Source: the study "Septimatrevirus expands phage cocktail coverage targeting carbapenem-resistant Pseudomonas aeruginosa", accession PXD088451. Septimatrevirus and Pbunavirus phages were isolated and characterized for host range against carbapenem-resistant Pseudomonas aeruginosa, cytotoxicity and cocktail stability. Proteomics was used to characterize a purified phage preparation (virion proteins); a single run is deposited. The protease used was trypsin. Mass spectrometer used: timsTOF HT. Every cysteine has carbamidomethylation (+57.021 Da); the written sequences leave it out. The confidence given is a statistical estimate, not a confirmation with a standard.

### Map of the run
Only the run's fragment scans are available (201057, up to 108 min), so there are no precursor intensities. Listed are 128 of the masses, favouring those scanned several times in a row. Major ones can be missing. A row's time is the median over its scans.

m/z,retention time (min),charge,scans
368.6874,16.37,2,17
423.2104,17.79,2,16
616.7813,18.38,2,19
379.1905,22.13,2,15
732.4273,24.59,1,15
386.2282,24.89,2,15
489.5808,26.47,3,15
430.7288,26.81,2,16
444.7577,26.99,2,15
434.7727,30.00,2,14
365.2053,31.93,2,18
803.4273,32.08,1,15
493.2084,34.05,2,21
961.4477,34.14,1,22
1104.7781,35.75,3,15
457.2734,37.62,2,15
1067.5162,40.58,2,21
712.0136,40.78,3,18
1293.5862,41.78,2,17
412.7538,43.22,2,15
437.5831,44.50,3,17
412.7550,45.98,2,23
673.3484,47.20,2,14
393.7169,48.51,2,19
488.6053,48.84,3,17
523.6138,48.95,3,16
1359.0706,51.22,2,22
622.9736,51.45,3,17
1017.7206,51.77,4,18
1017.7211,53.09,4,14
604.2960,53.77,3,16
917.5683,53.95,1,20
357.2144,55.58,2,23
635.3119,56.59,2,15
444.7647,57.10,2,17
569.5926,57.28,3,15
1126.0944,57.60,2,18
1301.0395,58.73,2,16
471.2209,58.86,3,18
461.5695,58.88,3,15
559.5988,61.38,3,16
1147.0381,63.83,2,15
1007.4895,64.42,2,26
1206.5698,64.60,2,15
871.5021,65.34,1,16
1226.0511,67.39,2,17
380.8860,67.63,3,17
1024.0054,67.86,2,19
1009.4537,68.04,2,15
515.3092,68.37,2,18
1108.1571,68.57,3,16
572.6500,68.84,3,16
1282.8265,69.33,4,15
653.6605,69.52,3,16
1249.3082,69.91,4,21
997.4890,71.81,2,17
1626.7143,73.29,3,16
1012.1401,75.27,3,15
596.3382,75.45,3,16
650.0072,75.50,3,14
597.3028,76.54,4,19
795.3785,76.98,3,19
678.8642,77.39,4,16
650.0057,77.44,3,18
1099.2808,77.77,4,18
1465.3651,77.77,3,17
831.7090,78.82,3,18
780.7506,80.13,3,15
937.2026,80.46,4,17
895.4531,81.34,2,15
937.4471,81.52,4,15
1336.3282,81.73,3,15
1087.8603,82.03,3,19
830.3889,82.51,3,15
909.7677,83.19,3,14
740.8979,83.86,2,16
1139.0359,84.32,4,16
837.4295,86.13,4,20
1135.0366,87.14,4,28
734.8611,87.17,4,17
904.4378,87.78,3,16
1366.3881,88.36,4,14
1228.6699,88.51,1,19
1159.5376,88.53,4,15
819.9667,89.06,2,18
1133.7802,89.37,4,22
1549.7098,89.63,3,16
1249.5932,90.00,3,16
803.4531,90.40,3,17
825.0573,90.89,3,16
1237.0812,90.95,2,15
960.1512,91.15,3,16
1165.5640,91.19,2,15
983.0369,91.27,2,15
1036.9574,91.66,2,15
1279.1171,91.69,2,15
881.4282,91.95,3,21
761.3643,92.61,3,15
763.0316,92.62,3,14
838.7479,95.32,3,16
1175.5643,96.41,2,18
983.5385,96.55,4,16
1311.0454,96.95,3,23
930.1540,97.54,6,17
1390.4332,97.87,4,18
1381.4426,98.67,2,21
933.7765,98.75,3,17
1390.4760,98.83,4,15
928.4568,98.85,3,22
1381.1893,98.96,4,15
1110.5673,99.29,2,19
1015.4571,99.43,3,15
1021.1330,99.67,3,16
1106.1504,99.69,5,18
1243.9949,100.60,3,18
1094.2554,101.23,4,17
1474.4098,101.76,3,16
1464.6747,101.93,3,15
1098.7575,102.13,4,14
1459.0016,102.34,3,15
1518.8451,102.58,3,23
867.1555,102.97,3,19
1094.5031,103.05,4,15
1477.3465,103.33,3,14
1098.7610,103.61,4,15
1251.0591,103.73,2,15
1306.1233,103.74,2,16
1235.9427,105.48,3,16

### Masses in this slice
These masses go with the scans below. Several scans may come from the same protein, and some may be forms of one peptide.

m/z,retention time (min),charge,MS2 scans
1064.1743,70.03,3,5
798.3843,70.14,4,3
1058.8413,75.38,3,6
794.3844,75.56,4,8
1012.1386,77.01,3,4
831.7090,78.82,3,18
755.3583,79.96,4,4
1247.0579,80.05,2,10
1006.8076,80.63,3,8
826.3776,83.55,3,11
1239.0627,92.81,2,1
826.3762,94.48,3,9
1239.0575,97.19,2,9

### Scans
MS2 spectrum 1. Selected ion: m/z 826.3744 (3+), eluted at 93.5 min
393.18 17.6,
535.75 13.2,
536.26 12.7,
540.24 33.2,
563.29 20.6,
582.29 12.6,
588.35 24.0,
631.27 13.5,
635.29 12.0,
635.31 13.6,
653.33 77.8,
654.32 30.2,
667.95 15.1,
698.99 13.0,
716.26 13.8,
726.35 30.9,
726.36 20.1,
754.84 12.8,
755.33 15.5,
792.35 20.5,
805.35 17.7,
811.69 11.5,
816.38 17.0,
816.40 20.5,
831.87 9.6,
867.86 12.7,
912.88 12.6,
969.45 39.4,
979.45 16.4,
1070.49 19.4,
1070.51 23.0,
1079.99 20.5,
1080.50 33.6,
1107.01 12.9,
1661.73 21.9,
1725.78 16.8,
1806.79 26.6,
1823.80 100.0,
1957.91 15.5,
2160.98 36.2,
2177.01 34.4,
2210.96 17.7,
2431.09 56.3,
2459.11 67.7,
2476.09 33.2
Top hit: GGGEPAAIYFDNSQTGWYLGMDK 0.90
From: Tail fiber protein (A0AB39AI84, Pseudomonas phage Baskent_P2_ICU)
Matched peaks: y3 at 393.18 | y5 at 563.29 | y6 at 726.35 | y8 at 969.45 | y9 at 1070.49 | y9(2+) at 535.75 | y14 at 1661.73 | y19 at 2177.01 | b7 at 540.24 | b8 at 653.33 | b9 at 816.40 | y15-H2O at 1806.79 | y19-H2O(2+) at 1079.99 | y19-NH3(2+) at 1080.50 | b8-H2O at 635.31

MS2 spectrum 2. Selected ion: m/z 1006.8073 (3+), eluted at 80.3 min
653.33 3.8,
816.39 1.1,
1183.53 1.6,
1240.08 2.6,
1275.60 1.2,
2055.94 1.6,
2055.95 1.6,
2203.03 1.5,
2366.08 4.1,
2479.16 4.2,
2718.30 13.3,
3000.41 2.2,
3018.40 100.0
Against scan 1, the neutral mass is about 541.30 Da heavier. Recurring here: scan 1's b8 and b9. Shifted by that mass: scan 1's y14 to 2203.03 (y19 here), y19 to 2718.30 (y24 here).
Top hit: GGGEPAAIYFDNSQTGWYLGMDKDGQLK 0.60; other 0.40
From: Tail fiber protein (A0AB39AI84, Pseudomonas phage Baskent_P2_ICU), if the peptide is right
Matched peaks: y18 at 2055.94 | y19 at 2203.03 | y20 at 2366.08 | y20(2+) at 1183.53 | y21 at 2479.16 | y21(2+) at 1240.08 | y22(2+) at 1275.60 | y24 at 2718.30 | b8 at 653.33 | b9 at 816.39 | precursor at 3018.40

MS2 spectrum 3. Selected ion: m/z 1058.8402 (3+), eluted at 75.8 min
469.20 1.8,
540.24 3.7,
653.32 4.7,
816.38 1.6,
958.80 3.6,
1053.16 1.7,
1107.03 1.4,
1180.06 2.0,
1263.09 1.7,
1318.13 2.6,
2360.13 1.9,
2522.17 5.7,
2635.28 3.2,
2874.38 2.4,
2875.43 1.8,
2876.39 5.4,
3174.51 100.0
Relative to scan 1, this peptide measures about 697.40 Da heavier. Shared peaks include that scan's b7, b8 and b9. Shifted by that mass: that scan's y19 to 2874.38 (y25 here).
Top hit: GGGEPAAIYFDNSQTGWYLGMDKDGQLKR 0.60; other 0.40
From: Tail fiber protein (A0AB39AI84, Pseudomonas phage Baskent_P2_ICU), if the peptide is right
Matched peaks: y20(2+) at 1180.06 | y21 at 2522.17 | y22 at 2635.28 | y22(2+) at 1318.13 | y25 at 2874.38 | b6 at 469.20 | b7 at 540.24 | b8 at 653.32 | b9 at 816.38 | precursor-NH3(3+) at 1053.16 | precursor at 3174.51

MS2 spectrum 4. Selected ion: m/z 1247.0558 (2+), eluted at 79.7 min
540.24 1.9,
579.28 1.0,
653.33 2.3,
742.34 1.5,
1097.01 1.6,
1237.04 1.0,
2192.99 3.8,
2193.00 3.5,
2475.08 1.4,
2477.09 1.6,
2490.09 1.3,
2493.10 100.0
Relative to scan 1, this peptide measures about 16.00 Da heavier. Recurring here: scan 1's b7 and b8. Moved by the same mass: that scan's y5 to 579.28, y6 to 742.34, y19 to 2192.99.
Top hit: GGGEPAAIYFDNSQTGWYLGM[+15.9949]DK 0.60; other 0.40
From: Tail fiber protein (A0AB39AI84, Pseudomonas phage Baskent_P2_ICU), if the peptide is right
Matched peaks: y5 at 579.28 | y6 at 742.34 | y19 at 2192.99 | y19(2+) at 1097.01 | b7 at 540.24 | b8 at 653.33 | precursor at 2493.10

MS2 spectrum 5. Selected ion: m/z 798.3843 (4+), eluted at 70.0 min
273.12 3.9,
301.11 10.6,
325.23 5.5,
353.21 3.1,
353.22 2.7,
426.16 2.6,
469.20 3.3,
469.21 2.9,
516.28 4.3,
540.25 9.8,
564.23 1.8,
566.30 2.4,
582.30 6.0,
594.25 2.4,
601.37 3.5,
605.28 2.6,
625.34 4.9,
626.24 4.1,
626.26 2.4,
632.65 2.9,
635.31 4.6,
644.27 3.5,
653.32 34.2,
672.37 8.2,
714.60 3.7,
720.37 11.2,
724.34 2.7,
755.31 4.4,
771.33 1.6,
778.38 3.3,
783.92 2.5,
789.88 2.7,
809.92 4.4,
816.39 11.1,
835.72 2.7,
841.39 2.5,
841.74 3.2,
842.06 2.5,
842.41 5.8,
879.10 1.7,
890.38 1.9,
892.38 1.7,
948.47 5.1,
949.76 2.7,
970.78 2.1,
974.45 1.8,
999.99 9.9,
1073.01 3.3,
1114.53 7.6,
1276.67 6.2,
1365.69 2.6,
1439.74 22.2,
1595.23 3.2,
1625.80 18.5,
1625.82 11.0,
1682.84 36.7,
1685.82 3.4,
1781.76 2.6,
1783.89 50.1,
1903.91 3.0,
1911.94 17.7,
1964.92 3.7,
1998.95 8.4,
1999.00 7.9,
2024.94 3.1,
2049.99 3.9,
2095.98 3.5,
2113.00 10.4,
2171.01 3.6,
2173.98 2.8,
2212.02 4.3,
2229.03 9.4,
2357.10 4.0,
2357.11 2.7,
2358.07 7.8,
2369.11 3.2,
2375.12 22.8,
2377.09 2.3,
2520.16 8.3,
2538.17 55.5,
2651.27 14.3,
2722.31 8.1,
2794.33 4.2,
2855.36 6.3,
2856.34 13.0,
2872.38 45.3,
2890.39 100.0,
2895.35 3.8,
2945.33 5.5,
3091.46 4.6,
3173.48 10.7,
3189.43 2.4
Against scan 1, the neutral mass is about 713.41 Da heavier. Recurring here: that scan's b7, b8 and b9. Shifted by that mass: scan 1's y5 to 1276.67 (y11 here), y6 to 1439.74 (y12 here), y8 to 1682.84 (y14 here), y9 to 1783.89 (y15 here), y14 to 2375.12 (y20 here).
Top hit: GGGEPAAIYFDNSQTGWYLGM[+15.9949]DKDGQLKR 0.99
From: Tail fiber protein (A0AB39AI84, Pseudomonas phage Baskent_P2_ICU)
Matched peaks: y5 at 601.37 | y10(2+) at 582.30 | y11 at 1276.67 | y12 at 1439.74 | y12(2+) at 720.37 | y13 at 1625.80 | y14 at 1682.84 | y15 at 1783.89 | y16 at 1911.94 | y17 at 1998.95 | y17(2+) at 999.99 | y18 at 2113.00 | y19(2+) at 1114.53 | y20 at 2375.12 | y21 at 2538.17 | y22 at 2651.27 | y23 at 2722.31 | y25 at 2890.39 | b4 at 301.11 | b6 at 469.20 | b7 at 540.25 | b8 at 653.32 | b9 at 816.39 | y18-NH3 at 2095.98 | y20-H2O at 2357.10 | y20-NH3 at 2358.07 | y21-H2O at 2520.16 | y25-H2O at 2872.38 | b8-H2O at 635.31 | a8 at 625.34 | int PAAI at 353.22

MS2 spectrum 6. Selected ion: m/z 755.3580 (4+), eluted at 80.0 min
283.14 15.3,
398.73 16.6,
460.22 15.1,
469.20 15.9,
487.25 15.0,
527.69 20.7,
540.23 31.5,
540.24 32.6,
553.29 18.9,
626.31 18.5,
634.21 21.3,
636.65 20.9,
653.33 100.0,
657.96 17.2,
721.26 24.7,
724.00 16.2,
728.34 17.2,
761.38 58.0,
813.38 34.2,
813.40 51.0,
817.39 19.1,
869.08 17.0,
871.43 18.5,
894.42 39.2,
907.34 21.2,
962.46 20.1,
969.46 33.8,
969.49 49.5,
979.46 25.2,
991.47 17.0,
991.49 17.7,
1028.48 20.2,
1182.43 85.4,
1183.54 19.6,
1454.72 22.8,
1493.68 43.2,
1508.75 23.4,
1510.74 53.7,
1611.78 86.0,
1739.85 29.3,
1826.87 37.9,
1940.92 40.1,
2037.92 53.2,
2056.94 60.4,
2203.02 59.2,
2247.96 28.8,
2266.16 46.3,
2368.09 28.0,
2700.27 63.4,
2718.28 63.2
Compared with scan 1, this peptide measures about 541.30 Da heavier. Recurring here: scan 1's b7 and b8. Shifted by that mass: that scan's y8 to 1510.74 (y13 here), y9 to 1611.78 (y14 here), y14 to 2203.02 (y19 here), y19 to 2718.28 (y24 here).
Top hit: GGGEPAAIYFDNSQTGWYLGMDKDGQLK 0.90
From: Tail fiber protein (A0AB39AI84, Pseudomonas phage Baskent_P2_ICU)
Matched peaks: y9 at 991.49 | y13 at 1510.74 | y14 at 1611.78 | y15 at 1739.85 | y16 at 1826.87 | y17 at 1940.92 | y18(2+) at 1028.48 | y19 at 2203.02 | y20(2+) at 1183.54 | y24 at 2718.28 | b6 at 469.20 | b7 at 540.24 | b8 at 653.33 | y9-H2O(2+) at 487.25 | y17-NH3(2+) at 962.46 | y18-H2O at 2037.92 | y24-H2O at 2700.27

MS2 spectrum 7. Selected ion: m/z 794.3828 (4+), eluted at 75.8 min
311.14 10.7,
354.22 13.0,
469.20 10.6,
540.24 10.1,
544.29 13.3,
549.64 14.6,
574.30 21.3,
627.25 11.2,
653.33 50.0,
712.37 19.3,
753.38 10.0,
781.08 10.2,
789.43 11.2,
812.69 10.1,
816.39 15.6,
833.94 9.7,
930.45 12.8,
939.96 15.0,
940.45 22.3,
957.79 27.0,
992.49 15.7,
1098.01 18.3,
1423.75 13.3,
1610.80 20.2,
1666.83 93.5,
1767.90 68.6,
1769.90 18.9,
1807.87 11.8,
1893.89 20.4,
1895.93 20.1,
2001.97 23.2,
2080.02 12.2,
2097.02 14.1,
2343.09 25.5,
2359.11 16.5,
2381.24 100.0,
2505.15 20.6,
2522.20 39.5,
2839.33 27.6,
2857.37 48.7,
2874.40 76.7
Relative to scan 5, this peptide measures about 16.01 Da lighter. Recurring here: scan 5's b6, b7, b8 and b9. Shifted by that mass, divided by the ion's charge: scan 5's y10(2+) to 574.30, y12 to 1423.75, y12(2+) to 712.37, y14 to 1666.83, y15 to 1767.90.
Top hit: GGGEPAAIYFDNSQTGWYLGMDKDGQLKR 0.90
From: Tail fiber protein (A0AB39AI84, Pseudomonas phage Baskent_P2_ICU)
Matched peaks: y10(2+) at 574.30 | y12 at 1423.75 | y12(2+) at 712.37 | y14 at 1666.83 | y15 at 1767.90 | y16 at 1895.93 | y18 at 2097.02 | y20 at 2359.11 | y21 at 2522.20 | y25 at 2874.40 | b6 at 469.20 | b7 at 540.24 | b8 at 653.33 | b9 at 816.39 | y16-NH3(2+) at 939.96 | y18-NH3 at 2080.02 | y19-NH3(2+) at 1098.01 | y21-NH3 at 2505.15 | y25-NH3 at 2857.37 | int YF at 311.14

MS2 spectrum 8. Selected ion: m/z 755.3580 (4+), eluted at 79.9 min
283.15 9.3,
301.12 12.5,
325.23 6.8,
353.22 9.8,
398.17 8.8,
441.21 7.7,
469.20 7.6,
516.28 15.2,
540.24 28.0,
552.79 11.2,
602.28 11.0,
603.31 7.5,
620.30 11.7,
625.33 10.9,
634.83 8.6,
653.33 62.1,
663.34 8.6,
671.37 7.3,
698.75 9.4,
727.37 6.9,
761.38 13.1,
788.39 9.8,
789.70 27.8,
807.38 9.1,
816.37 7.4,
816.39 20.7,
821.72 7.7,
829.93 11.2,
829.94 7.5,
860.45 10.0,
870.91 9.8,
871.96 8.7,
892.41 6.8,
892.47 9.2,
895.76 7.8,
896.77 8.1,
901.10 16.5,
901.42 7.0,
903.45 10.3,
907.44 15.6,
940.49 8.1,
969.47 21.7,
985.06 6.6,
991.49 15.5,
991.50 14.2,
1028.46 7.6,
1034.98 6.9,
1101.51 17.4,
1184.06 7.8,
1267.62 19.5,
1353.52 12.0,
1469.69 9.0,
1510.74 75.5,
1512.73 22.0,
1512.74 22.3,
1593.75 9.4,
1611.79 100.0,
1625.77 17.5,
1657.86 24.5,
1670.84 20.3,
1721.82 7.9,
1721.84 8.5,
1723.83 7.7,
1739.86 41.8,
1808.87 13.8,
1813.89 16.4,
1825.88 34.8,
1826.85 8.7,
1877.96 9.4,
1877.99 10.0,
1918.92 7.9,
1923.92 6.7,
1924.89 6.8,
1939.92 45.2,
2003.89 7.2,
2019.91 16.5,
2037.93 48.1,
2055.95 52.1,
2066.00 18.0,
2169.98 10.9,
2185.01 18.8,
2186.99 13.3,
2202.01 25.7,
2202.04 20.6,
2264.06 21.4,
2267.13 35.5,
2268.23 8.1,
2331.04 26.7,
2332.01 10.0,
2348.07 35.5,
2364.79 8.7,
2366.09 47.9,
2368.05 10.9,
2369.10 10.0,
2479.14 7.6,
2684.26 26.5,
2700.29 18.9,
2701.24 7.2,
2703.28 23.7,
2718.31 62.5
The same precursor as scan 6 and at about the same time. The peaks in common include that scan's b8, y9, y13, y14, y15, y16, y18(2+) and y24.
Top hit: GGGEPAAIYFDNSQTGWYLGMDKDGQLK 0.99
From: Tail fiber protein (A0AB39AI84, Pseudomonas phage Baskent_P2_ICU)
Matched peaks: y9 at 991.49 | y10(2+) at 552.79 | y11 at 1267.62 | y12(2+) at 727.37 | y13 at 1510.74 | y14 at 1611.79 | y15 at 1739.86 | y16 at 1826.85 | y18 at 2055.95 | y18(2+) at 1028.46 | y20 at 2366.09 | y21 at 2479.14 | y24 at 2718.31 | b4 at 301.12 | b5 at 398.17 | b6 at 469.20 | b7 at 540.24 | b8 at 653.33 | b9 at 816.39 | b22 at 2331.04 | y6-NH3 at 671.37 | y11-H2O(2+) at 625.33 | y14-H2O at 1593.75 | y15-H2O at 1721.84 | y16-H2O at 1808.87 | y17-NH3 at 1923.92 | y18-H2O at 2037.93 | y19-H2O at 2185.01 | y20-H2O at 2348.07 | y24-H2O at 2700.29 | y24-NH3 at 2701.24 | int PAAI at 353.22

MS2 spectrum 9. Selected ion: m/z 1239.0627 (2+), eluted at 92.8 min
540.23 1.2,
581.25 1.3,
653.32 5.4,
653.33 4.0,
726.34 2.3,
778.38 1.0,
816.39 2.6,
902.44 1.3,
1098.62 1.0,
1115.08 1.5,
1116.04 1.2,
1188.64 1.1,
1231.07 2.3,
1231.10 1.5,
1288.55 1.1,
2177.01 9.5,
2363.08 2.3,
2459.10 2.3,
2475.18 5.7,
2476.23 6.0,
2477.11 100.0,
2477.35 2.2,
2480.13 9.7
The same neutral mass as scan 1, in a different charge state. The peaks in common include scan 1's b7, b8, b9, y6 and y19.
Top hit: GGGEPAAIYFDNSQTGWYLGMDK 0.90
From: Tail fiber protein (A0AB39AI84, Pseudomonas phage Baskent_P2_ICU)
Matched peaks: y6 at 726.34 | y19 at 2177.01 | y21 at 2363.08 | b7 at 540.23 | b8 at 653.33 | b9 at 816.39 | precursor at 2477.11

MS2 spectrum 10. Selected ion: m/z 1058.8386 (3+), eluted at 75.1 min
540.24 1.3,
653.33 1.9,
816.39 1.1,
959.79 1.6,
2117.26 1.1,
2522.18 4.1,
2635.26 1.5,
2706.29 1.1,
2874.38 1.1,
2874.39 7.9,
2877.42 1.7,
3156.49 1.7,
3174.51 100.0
The same neutral mass as scan 7, at another charge. Shared peaks include that scan's b7, b8, b9, y21 and y25.
Top hit: GGGEPAAIYFDNSQTGWYLGMDKDGQLKR 0.60; other 0.40
From: Tail fiber protein (A0AB39AI84, Pseudomonas phage Baskent_P2_ICU), if the peptide is right
Matched peaks: y21 at 2522.18 | y22 at 2635.26 | y23 at 2706.29 | y25 at 2874.39 | b7 at 540.24 | b8 at 653.33 | b9 at 816.39 | precursor at 3174.51

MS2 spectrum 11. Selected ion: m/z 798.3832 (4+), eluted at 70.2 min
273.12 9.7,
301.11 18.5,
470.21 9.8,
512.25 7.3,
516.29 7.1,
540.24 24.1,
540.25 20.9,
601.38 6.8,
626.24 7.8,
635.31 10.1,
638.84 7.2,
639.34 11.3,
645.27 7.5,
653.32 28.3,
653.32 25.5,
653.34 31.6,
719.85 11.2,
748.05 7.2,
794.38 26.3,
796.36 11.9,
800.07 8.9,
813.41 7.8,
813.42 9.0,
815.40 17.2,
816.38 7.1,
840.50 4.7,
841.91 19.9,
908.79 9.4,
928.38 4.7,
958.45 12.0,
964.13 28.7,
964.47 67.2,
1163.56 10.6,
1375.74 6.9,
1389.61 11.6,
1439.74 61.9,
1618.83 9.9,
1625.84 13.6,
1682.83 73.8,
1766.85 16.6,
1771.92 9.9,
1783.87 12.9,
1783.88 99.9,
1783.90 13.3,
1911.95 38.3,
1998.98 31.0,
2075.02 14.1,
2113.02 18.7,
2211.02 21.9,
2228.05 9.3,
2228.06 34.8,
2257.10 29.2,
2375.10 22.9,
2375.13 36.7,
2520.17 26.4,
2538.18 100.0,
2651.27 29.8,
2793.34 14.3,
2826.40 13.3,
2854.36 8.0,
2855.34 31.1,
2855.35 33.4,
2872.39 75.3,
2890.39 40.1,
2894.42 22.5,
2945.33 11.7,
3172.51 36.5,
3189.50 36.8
The same precursor as scan 5 and at about the same time. The peaks in common include scan 5's y15, y16, y17, y18, y20, y21, y22 and y25.
Top hit: GGGEPAAIYFDNSQTGWYLGM[+15.9949]DKDGQLKR 0.99
From: Tail fiber protein (A0AB39AI84, Pseudomonas phage Baskent_P2_ICU)
Matched peaks: y5 at 601.38 | y10 at 1163.56 | y11(2+) at 638.84 | y12 at 1439.74 | y13 at 1625.84 | y13(2+) at 813.41 | y14 at 1682.83 | y14(2+) at 841.91 | y15 at 1783.88 | y16 at 1911.95 | y17 at 1998.98 | y18 at 2113.02 | y19 at 2228.05 | y20 at 2375.10 | y21 at 2538.18 | y22 at 2651.27 | y24 at 2793.34 | y25 at 2890.39 | y25(3+) at 964.13 | b4 at 301.11 | b7 at 540.24 | b8 at 653.32 | b9 at 816.38 | y12-CH4SO at 1375.74 | y14-CH4SO at 1618.83 | y15-NH3 at 1766.85 | y19-NH3 at 2211.02 | y21-H2O at 2520.17 | y25-CH4SO at 2826.40 | y25-H2O at 2872.39 | b8-H2O at 635.31 | b14-H2O at 1389.61 | a4 at 273.12 | a7 at 512.25 | int PAAIY at 516.29 | y25(3+) isotope at 964.47

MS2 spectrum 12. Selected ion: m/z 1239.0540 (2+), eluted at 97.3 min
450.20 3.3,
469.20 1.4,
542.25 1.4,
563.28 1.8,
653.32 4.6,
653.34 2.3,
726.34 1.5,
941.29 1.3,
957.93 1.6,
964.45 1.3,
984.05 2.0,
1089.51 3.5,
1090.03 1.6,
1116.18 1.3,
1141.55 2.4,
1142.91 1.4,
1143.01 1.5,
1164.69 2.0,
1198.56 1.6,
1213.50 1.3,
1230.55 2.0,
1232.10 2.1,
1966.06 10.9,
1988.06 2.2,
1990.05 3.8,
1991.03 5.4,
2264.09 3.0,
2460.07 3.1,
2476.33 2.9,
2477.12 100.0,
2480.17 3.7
The same neutral mass as scan 1, at another charge, but 4 min later. Shared peaks include scan 1's b8, y5 and y6.
Top hit: GGGEPAAIYFDNSQTGWYLGMDK 0.90
From: Tail fiber protein (A0AB39AI84, Pseudomonas phage Baskent_P2_ICU)
Matched peaks: y4 at 450.20 | y5 at 563.28 | y6 at 726.34 | y10 at 1198.56 | b6 at 469.20 | b8 at 653.32 | precursor-NH3(2+) at 1230.55

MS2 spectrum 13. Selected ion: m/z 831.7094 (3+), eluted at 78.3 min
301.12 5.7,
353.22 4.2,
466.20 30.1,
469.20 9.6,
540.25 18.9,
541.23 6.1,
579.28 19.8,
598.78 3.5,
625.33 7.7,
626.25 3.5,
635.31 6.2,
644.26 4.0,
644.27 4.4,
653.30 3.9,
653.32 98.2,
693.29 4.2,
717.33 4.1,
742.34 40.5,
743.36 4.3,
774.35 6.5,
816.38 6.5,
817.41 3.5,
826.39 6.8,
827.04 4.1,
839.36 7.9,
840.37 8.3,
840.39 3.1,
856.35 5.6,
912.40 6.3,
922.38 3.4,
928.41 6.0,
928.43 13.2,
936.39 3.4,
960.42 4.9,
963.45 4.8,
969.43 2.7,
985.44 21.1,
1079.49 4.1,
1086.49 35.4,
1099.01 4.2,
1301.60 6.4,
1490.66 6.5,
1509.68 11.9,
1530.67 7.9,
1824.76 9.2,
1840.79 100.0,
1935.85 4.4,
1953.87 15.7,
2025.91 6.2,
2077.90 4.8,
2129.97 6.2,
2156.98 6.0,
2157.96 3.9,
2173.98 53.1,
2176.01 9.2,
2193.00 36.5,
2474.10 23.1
Compared with scan 9, this peptide measures about 16.00 Da heavier. Shared peaks include scan 9's b7, b8 and b9. Moved by the same mass: that scan's y6 to 742.34, y19 to 2193.00.
Top hit: GGGEPAAIYFDNSQTGWYLGM[+15.9949]DK 0.99
From: Tail fiber protein (A0AB39AI84, Pseudomonas phage Baskent_P2_ICU)
Matched peaks: y4 at 466.20 | y5 at 579.28 | y6 at 742.34 | y7 at 928.43 | y8 at 985.44 | y9 at 1086.49 | y11 at 1301.60 | y13 at 1530.67 | y14(2+) at 839.36 | y15 at 1840.79 | y16 at 1953.87 | y19 at 2193.00 | b4 at 301.12 | b6 at 469.20 | b7 at 540.25 | b8 at 653.32 | b9 at 816.38 | b10 at 963.45 | y10-H2O(2+) at 598.78 | y15-NH3(2+) at 912.40 | y16-H2O at 1935.85 | b8-H2O at 635.31 | b15-H2O at 1490.66 | a8 at 625.33 | int PAAI at 353.22

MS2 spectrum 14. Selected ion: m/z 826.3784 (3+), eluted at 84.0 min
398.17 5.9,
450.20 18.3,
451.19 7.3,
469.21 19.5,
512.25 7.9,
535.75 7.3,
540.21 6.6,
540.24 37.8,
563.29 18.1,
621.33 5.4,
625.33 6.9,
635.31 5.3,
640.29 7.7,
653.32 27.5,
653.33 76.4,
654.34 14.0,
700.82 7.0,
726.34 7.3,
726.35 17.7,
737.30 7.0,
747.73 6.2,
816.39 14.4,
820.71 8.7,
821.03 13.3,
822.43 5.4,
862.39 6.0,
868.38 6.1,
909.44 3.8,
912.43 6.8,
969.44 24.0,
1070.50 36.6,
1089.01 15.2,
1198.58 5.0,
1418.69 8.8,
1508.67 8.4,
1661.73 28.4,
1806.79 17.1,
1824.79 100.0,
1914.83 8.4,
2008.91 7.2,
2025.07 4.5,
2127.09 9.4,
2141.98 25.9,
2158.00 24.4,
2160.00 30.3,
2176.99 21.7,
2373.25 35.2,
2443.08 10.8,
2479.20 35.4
Same neutral mass as scan 9, in a different charge state, but 9 min earlier. Shared peaks include that scan's b7, b8, b9, y6 and y19.
Top hit: GGGEPAAIYFDNSQTGWYLGMDK 0.99
From: Tail fiber protein (A0AB39AI84, Pseudomonas phage Baskent_P2_ICU)
Matched peaks: y4 at 450.20 | y5 at 563.29 | y6 at 726.35 | y7 at 912.43 | y8 at 969.44 | y9 at 1070.50 | y9(2+) at 535.75 | y10 at 1198.58 | y14 at 1661.73 | y15 at 1824.79 | y17 at 2008.91 | y19 at 2176.99 | y19(2+) at 1089.01 | b5 at 398.17 | b6 at 469.21 | b7 at 540.24 | b8 at 653.33 | b9 at 816.39 | b15 at 1508.67 | b18 at 1914.83 | y15-H2O at 1806.79 | y19-NH3 at 2160.00 | b6-H2O at 451.19 | b8-H2O at 635.31 | precursor-NH3(3+) at 820.71 | int YFDN at 540.21

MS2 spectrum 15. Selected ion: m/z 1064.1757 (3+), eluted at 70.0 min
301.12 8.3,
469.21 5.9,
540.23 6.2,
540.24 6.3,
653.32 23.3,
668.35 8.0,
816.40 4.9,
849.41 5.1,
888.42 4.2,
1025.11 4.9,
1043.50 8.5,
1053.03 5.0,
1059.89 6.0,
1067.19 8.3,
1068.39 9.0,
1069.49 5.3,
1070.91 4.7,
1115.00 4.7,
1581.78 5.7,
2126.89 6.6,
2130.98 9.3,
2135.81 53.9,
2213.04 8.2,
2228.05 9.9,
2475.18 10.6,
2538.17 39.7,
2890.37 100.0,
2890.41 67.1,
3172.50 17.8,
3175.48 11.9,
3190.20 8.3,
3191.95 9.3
The same neutral mass as scan 11, in a different charge state and at about the same time. Recurring here: that scan's b4, b7, b8, b9, y19, y21 and y25.
Top hit: GGGEPAAIYFDNSQTGWYLGM[+15.9949]DKDGQLKR 0.60; other 0.40
From: Tail fiber protein (A0AB39AI84, Pseudomonas phage Baskent_P2_ICU), if the peptide is right
Matched peaks: y19 at 2228.05 | y21 at 2538.17 | y25 at 2890.37 | b4 at 301.12 | b6 at 469.21 | b7 at 540.24 | b8 at 653.32 | b9 at 816.40

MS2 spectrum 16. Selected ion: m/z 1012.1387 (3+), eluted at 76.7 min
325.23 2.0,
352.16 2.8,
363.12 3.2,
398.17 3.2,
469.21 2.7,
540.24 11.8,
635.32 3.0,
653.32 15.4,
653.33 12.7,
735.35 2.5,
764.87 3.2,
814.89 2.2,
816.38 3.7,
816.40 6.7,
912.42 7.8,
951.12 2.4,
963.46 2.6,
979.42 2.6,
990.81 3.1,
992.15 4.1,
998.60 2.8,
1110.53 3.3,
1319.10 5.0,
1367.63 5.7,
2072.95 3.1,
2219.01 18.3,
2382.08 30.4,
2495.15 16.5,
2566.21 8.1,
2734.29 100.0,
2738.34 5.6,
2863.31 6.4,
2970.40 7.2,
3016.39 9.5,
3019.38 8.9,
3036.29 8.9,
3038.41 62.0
Against scan 6, the neutral mass is about 15.99 Da heavier. The peaks in common include that scan's b6, b7 and b8. Moved by the same mass: that scan's y19 to 2219.01, y24 to 2734.29.
Top hit: GGGEPAAIYFDNSQTGWYLGM[+15.9949]DKDGQLK 0.90
From: Tail fiber protein (A0AB39AI84, Pseudomonas phage Baskent_P2_ICU)
Matched peaks: y12(2+) at 735.35 | y19 at 2219.01 | y20 at 2382.08 | y21 at 2495.15 | y22 at 2566.21 | y23(2+) at 1319.10 | y24 at 2734.29 | y24(2+) at 1367.63 | y25 at 2863.31 | b5 at 398.17 | b6 at 469.21 | b7 at 540.24 | b8 at 653.32 | b9 at 816.40 | b10 at 963.46 | b8-H2O at 635.32 | precursor-CH4SO(3+) at 990.81

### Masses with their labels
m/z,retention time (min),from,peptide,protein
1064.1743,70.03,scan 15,GGGEPAAIYFDNSQTGWYLGM[+15.9949]DKDGQLKR (uncertain),"Tail fiber protein (A0AB39AI84), if the peptide is right"
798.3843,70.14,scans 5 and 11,GGGEPAAIYFDNSQTGWYLGM[+15.9949]DKDGQLKR,Tail fiber protein (A0AB39AI84)
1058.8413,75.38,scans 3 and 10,GGGEPAAIYFDNSQTGWYLGMDKDGQLKR (uncertain),"Tail fiber protein (A0AB39AI84), if the peptide is right"
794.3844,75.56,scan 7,GGGEPAAIYFDNSQTGWYLGMDKDGQLKR,Tail fiber protein (A0AB39AI84)
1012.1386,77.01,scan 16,GGGEPAAIYFDNSQTGWYLGM[+15.9949]DKDGQLK,Tail fiber protein (A0AB39AI84)
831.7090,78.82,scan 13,GGGEPAAIYFDNSQTGWYLGM[+15.9949]DK,Tail fiber protein (A0AB39AI84)
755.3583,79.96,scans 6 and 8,GGGEPAAIYFDNSQTGWYLGMDKDGQLK,Tail fiber protein (A0AB39AI84)
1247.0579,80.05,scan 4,GGGEPAAIYFDNSQTGWYLGM[+15.9949]DK (uncertain),"Tail fiber protein (A0AB39AI84), if the peptide is right"
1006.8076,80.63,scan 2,GGGEPAAIYFDNSQTGWYLGMDKDGQLK (uncertain),"Tail fiber protein (A0AB39AI84), if the peptide is right"
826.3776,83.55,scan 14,GGGEPAAIYFDNSQTGWYLGMDK,Tail fiber protein (A0AB39AI84)
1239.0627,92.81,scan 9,GGGEPAAIYFDNSQTGWYLGMDK,Tail fiber protein (A0AB39AI84)
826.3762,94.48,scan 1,GGGEPAAIYFDNSQTGWYLGMDK,Tail fiber protein (A0AB39AI84)
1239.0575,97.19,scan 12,GGGEPAAIYFDNSQTGWYLGMDK,Tail fiber protein (A0AB39AI84)

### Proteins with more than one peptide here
- Scans 1, 5, 6, 7, 8, 9, 11, 12, 13, 14 and 16: 3 peptides of Tail fiber protein (A0AB39AI84, Pseudomonas phage Baskent_P2_ICU). These scans cover residues 592-620 of its 964 residues. Scans 2, 3, 4, 10 and 15 may belong here too.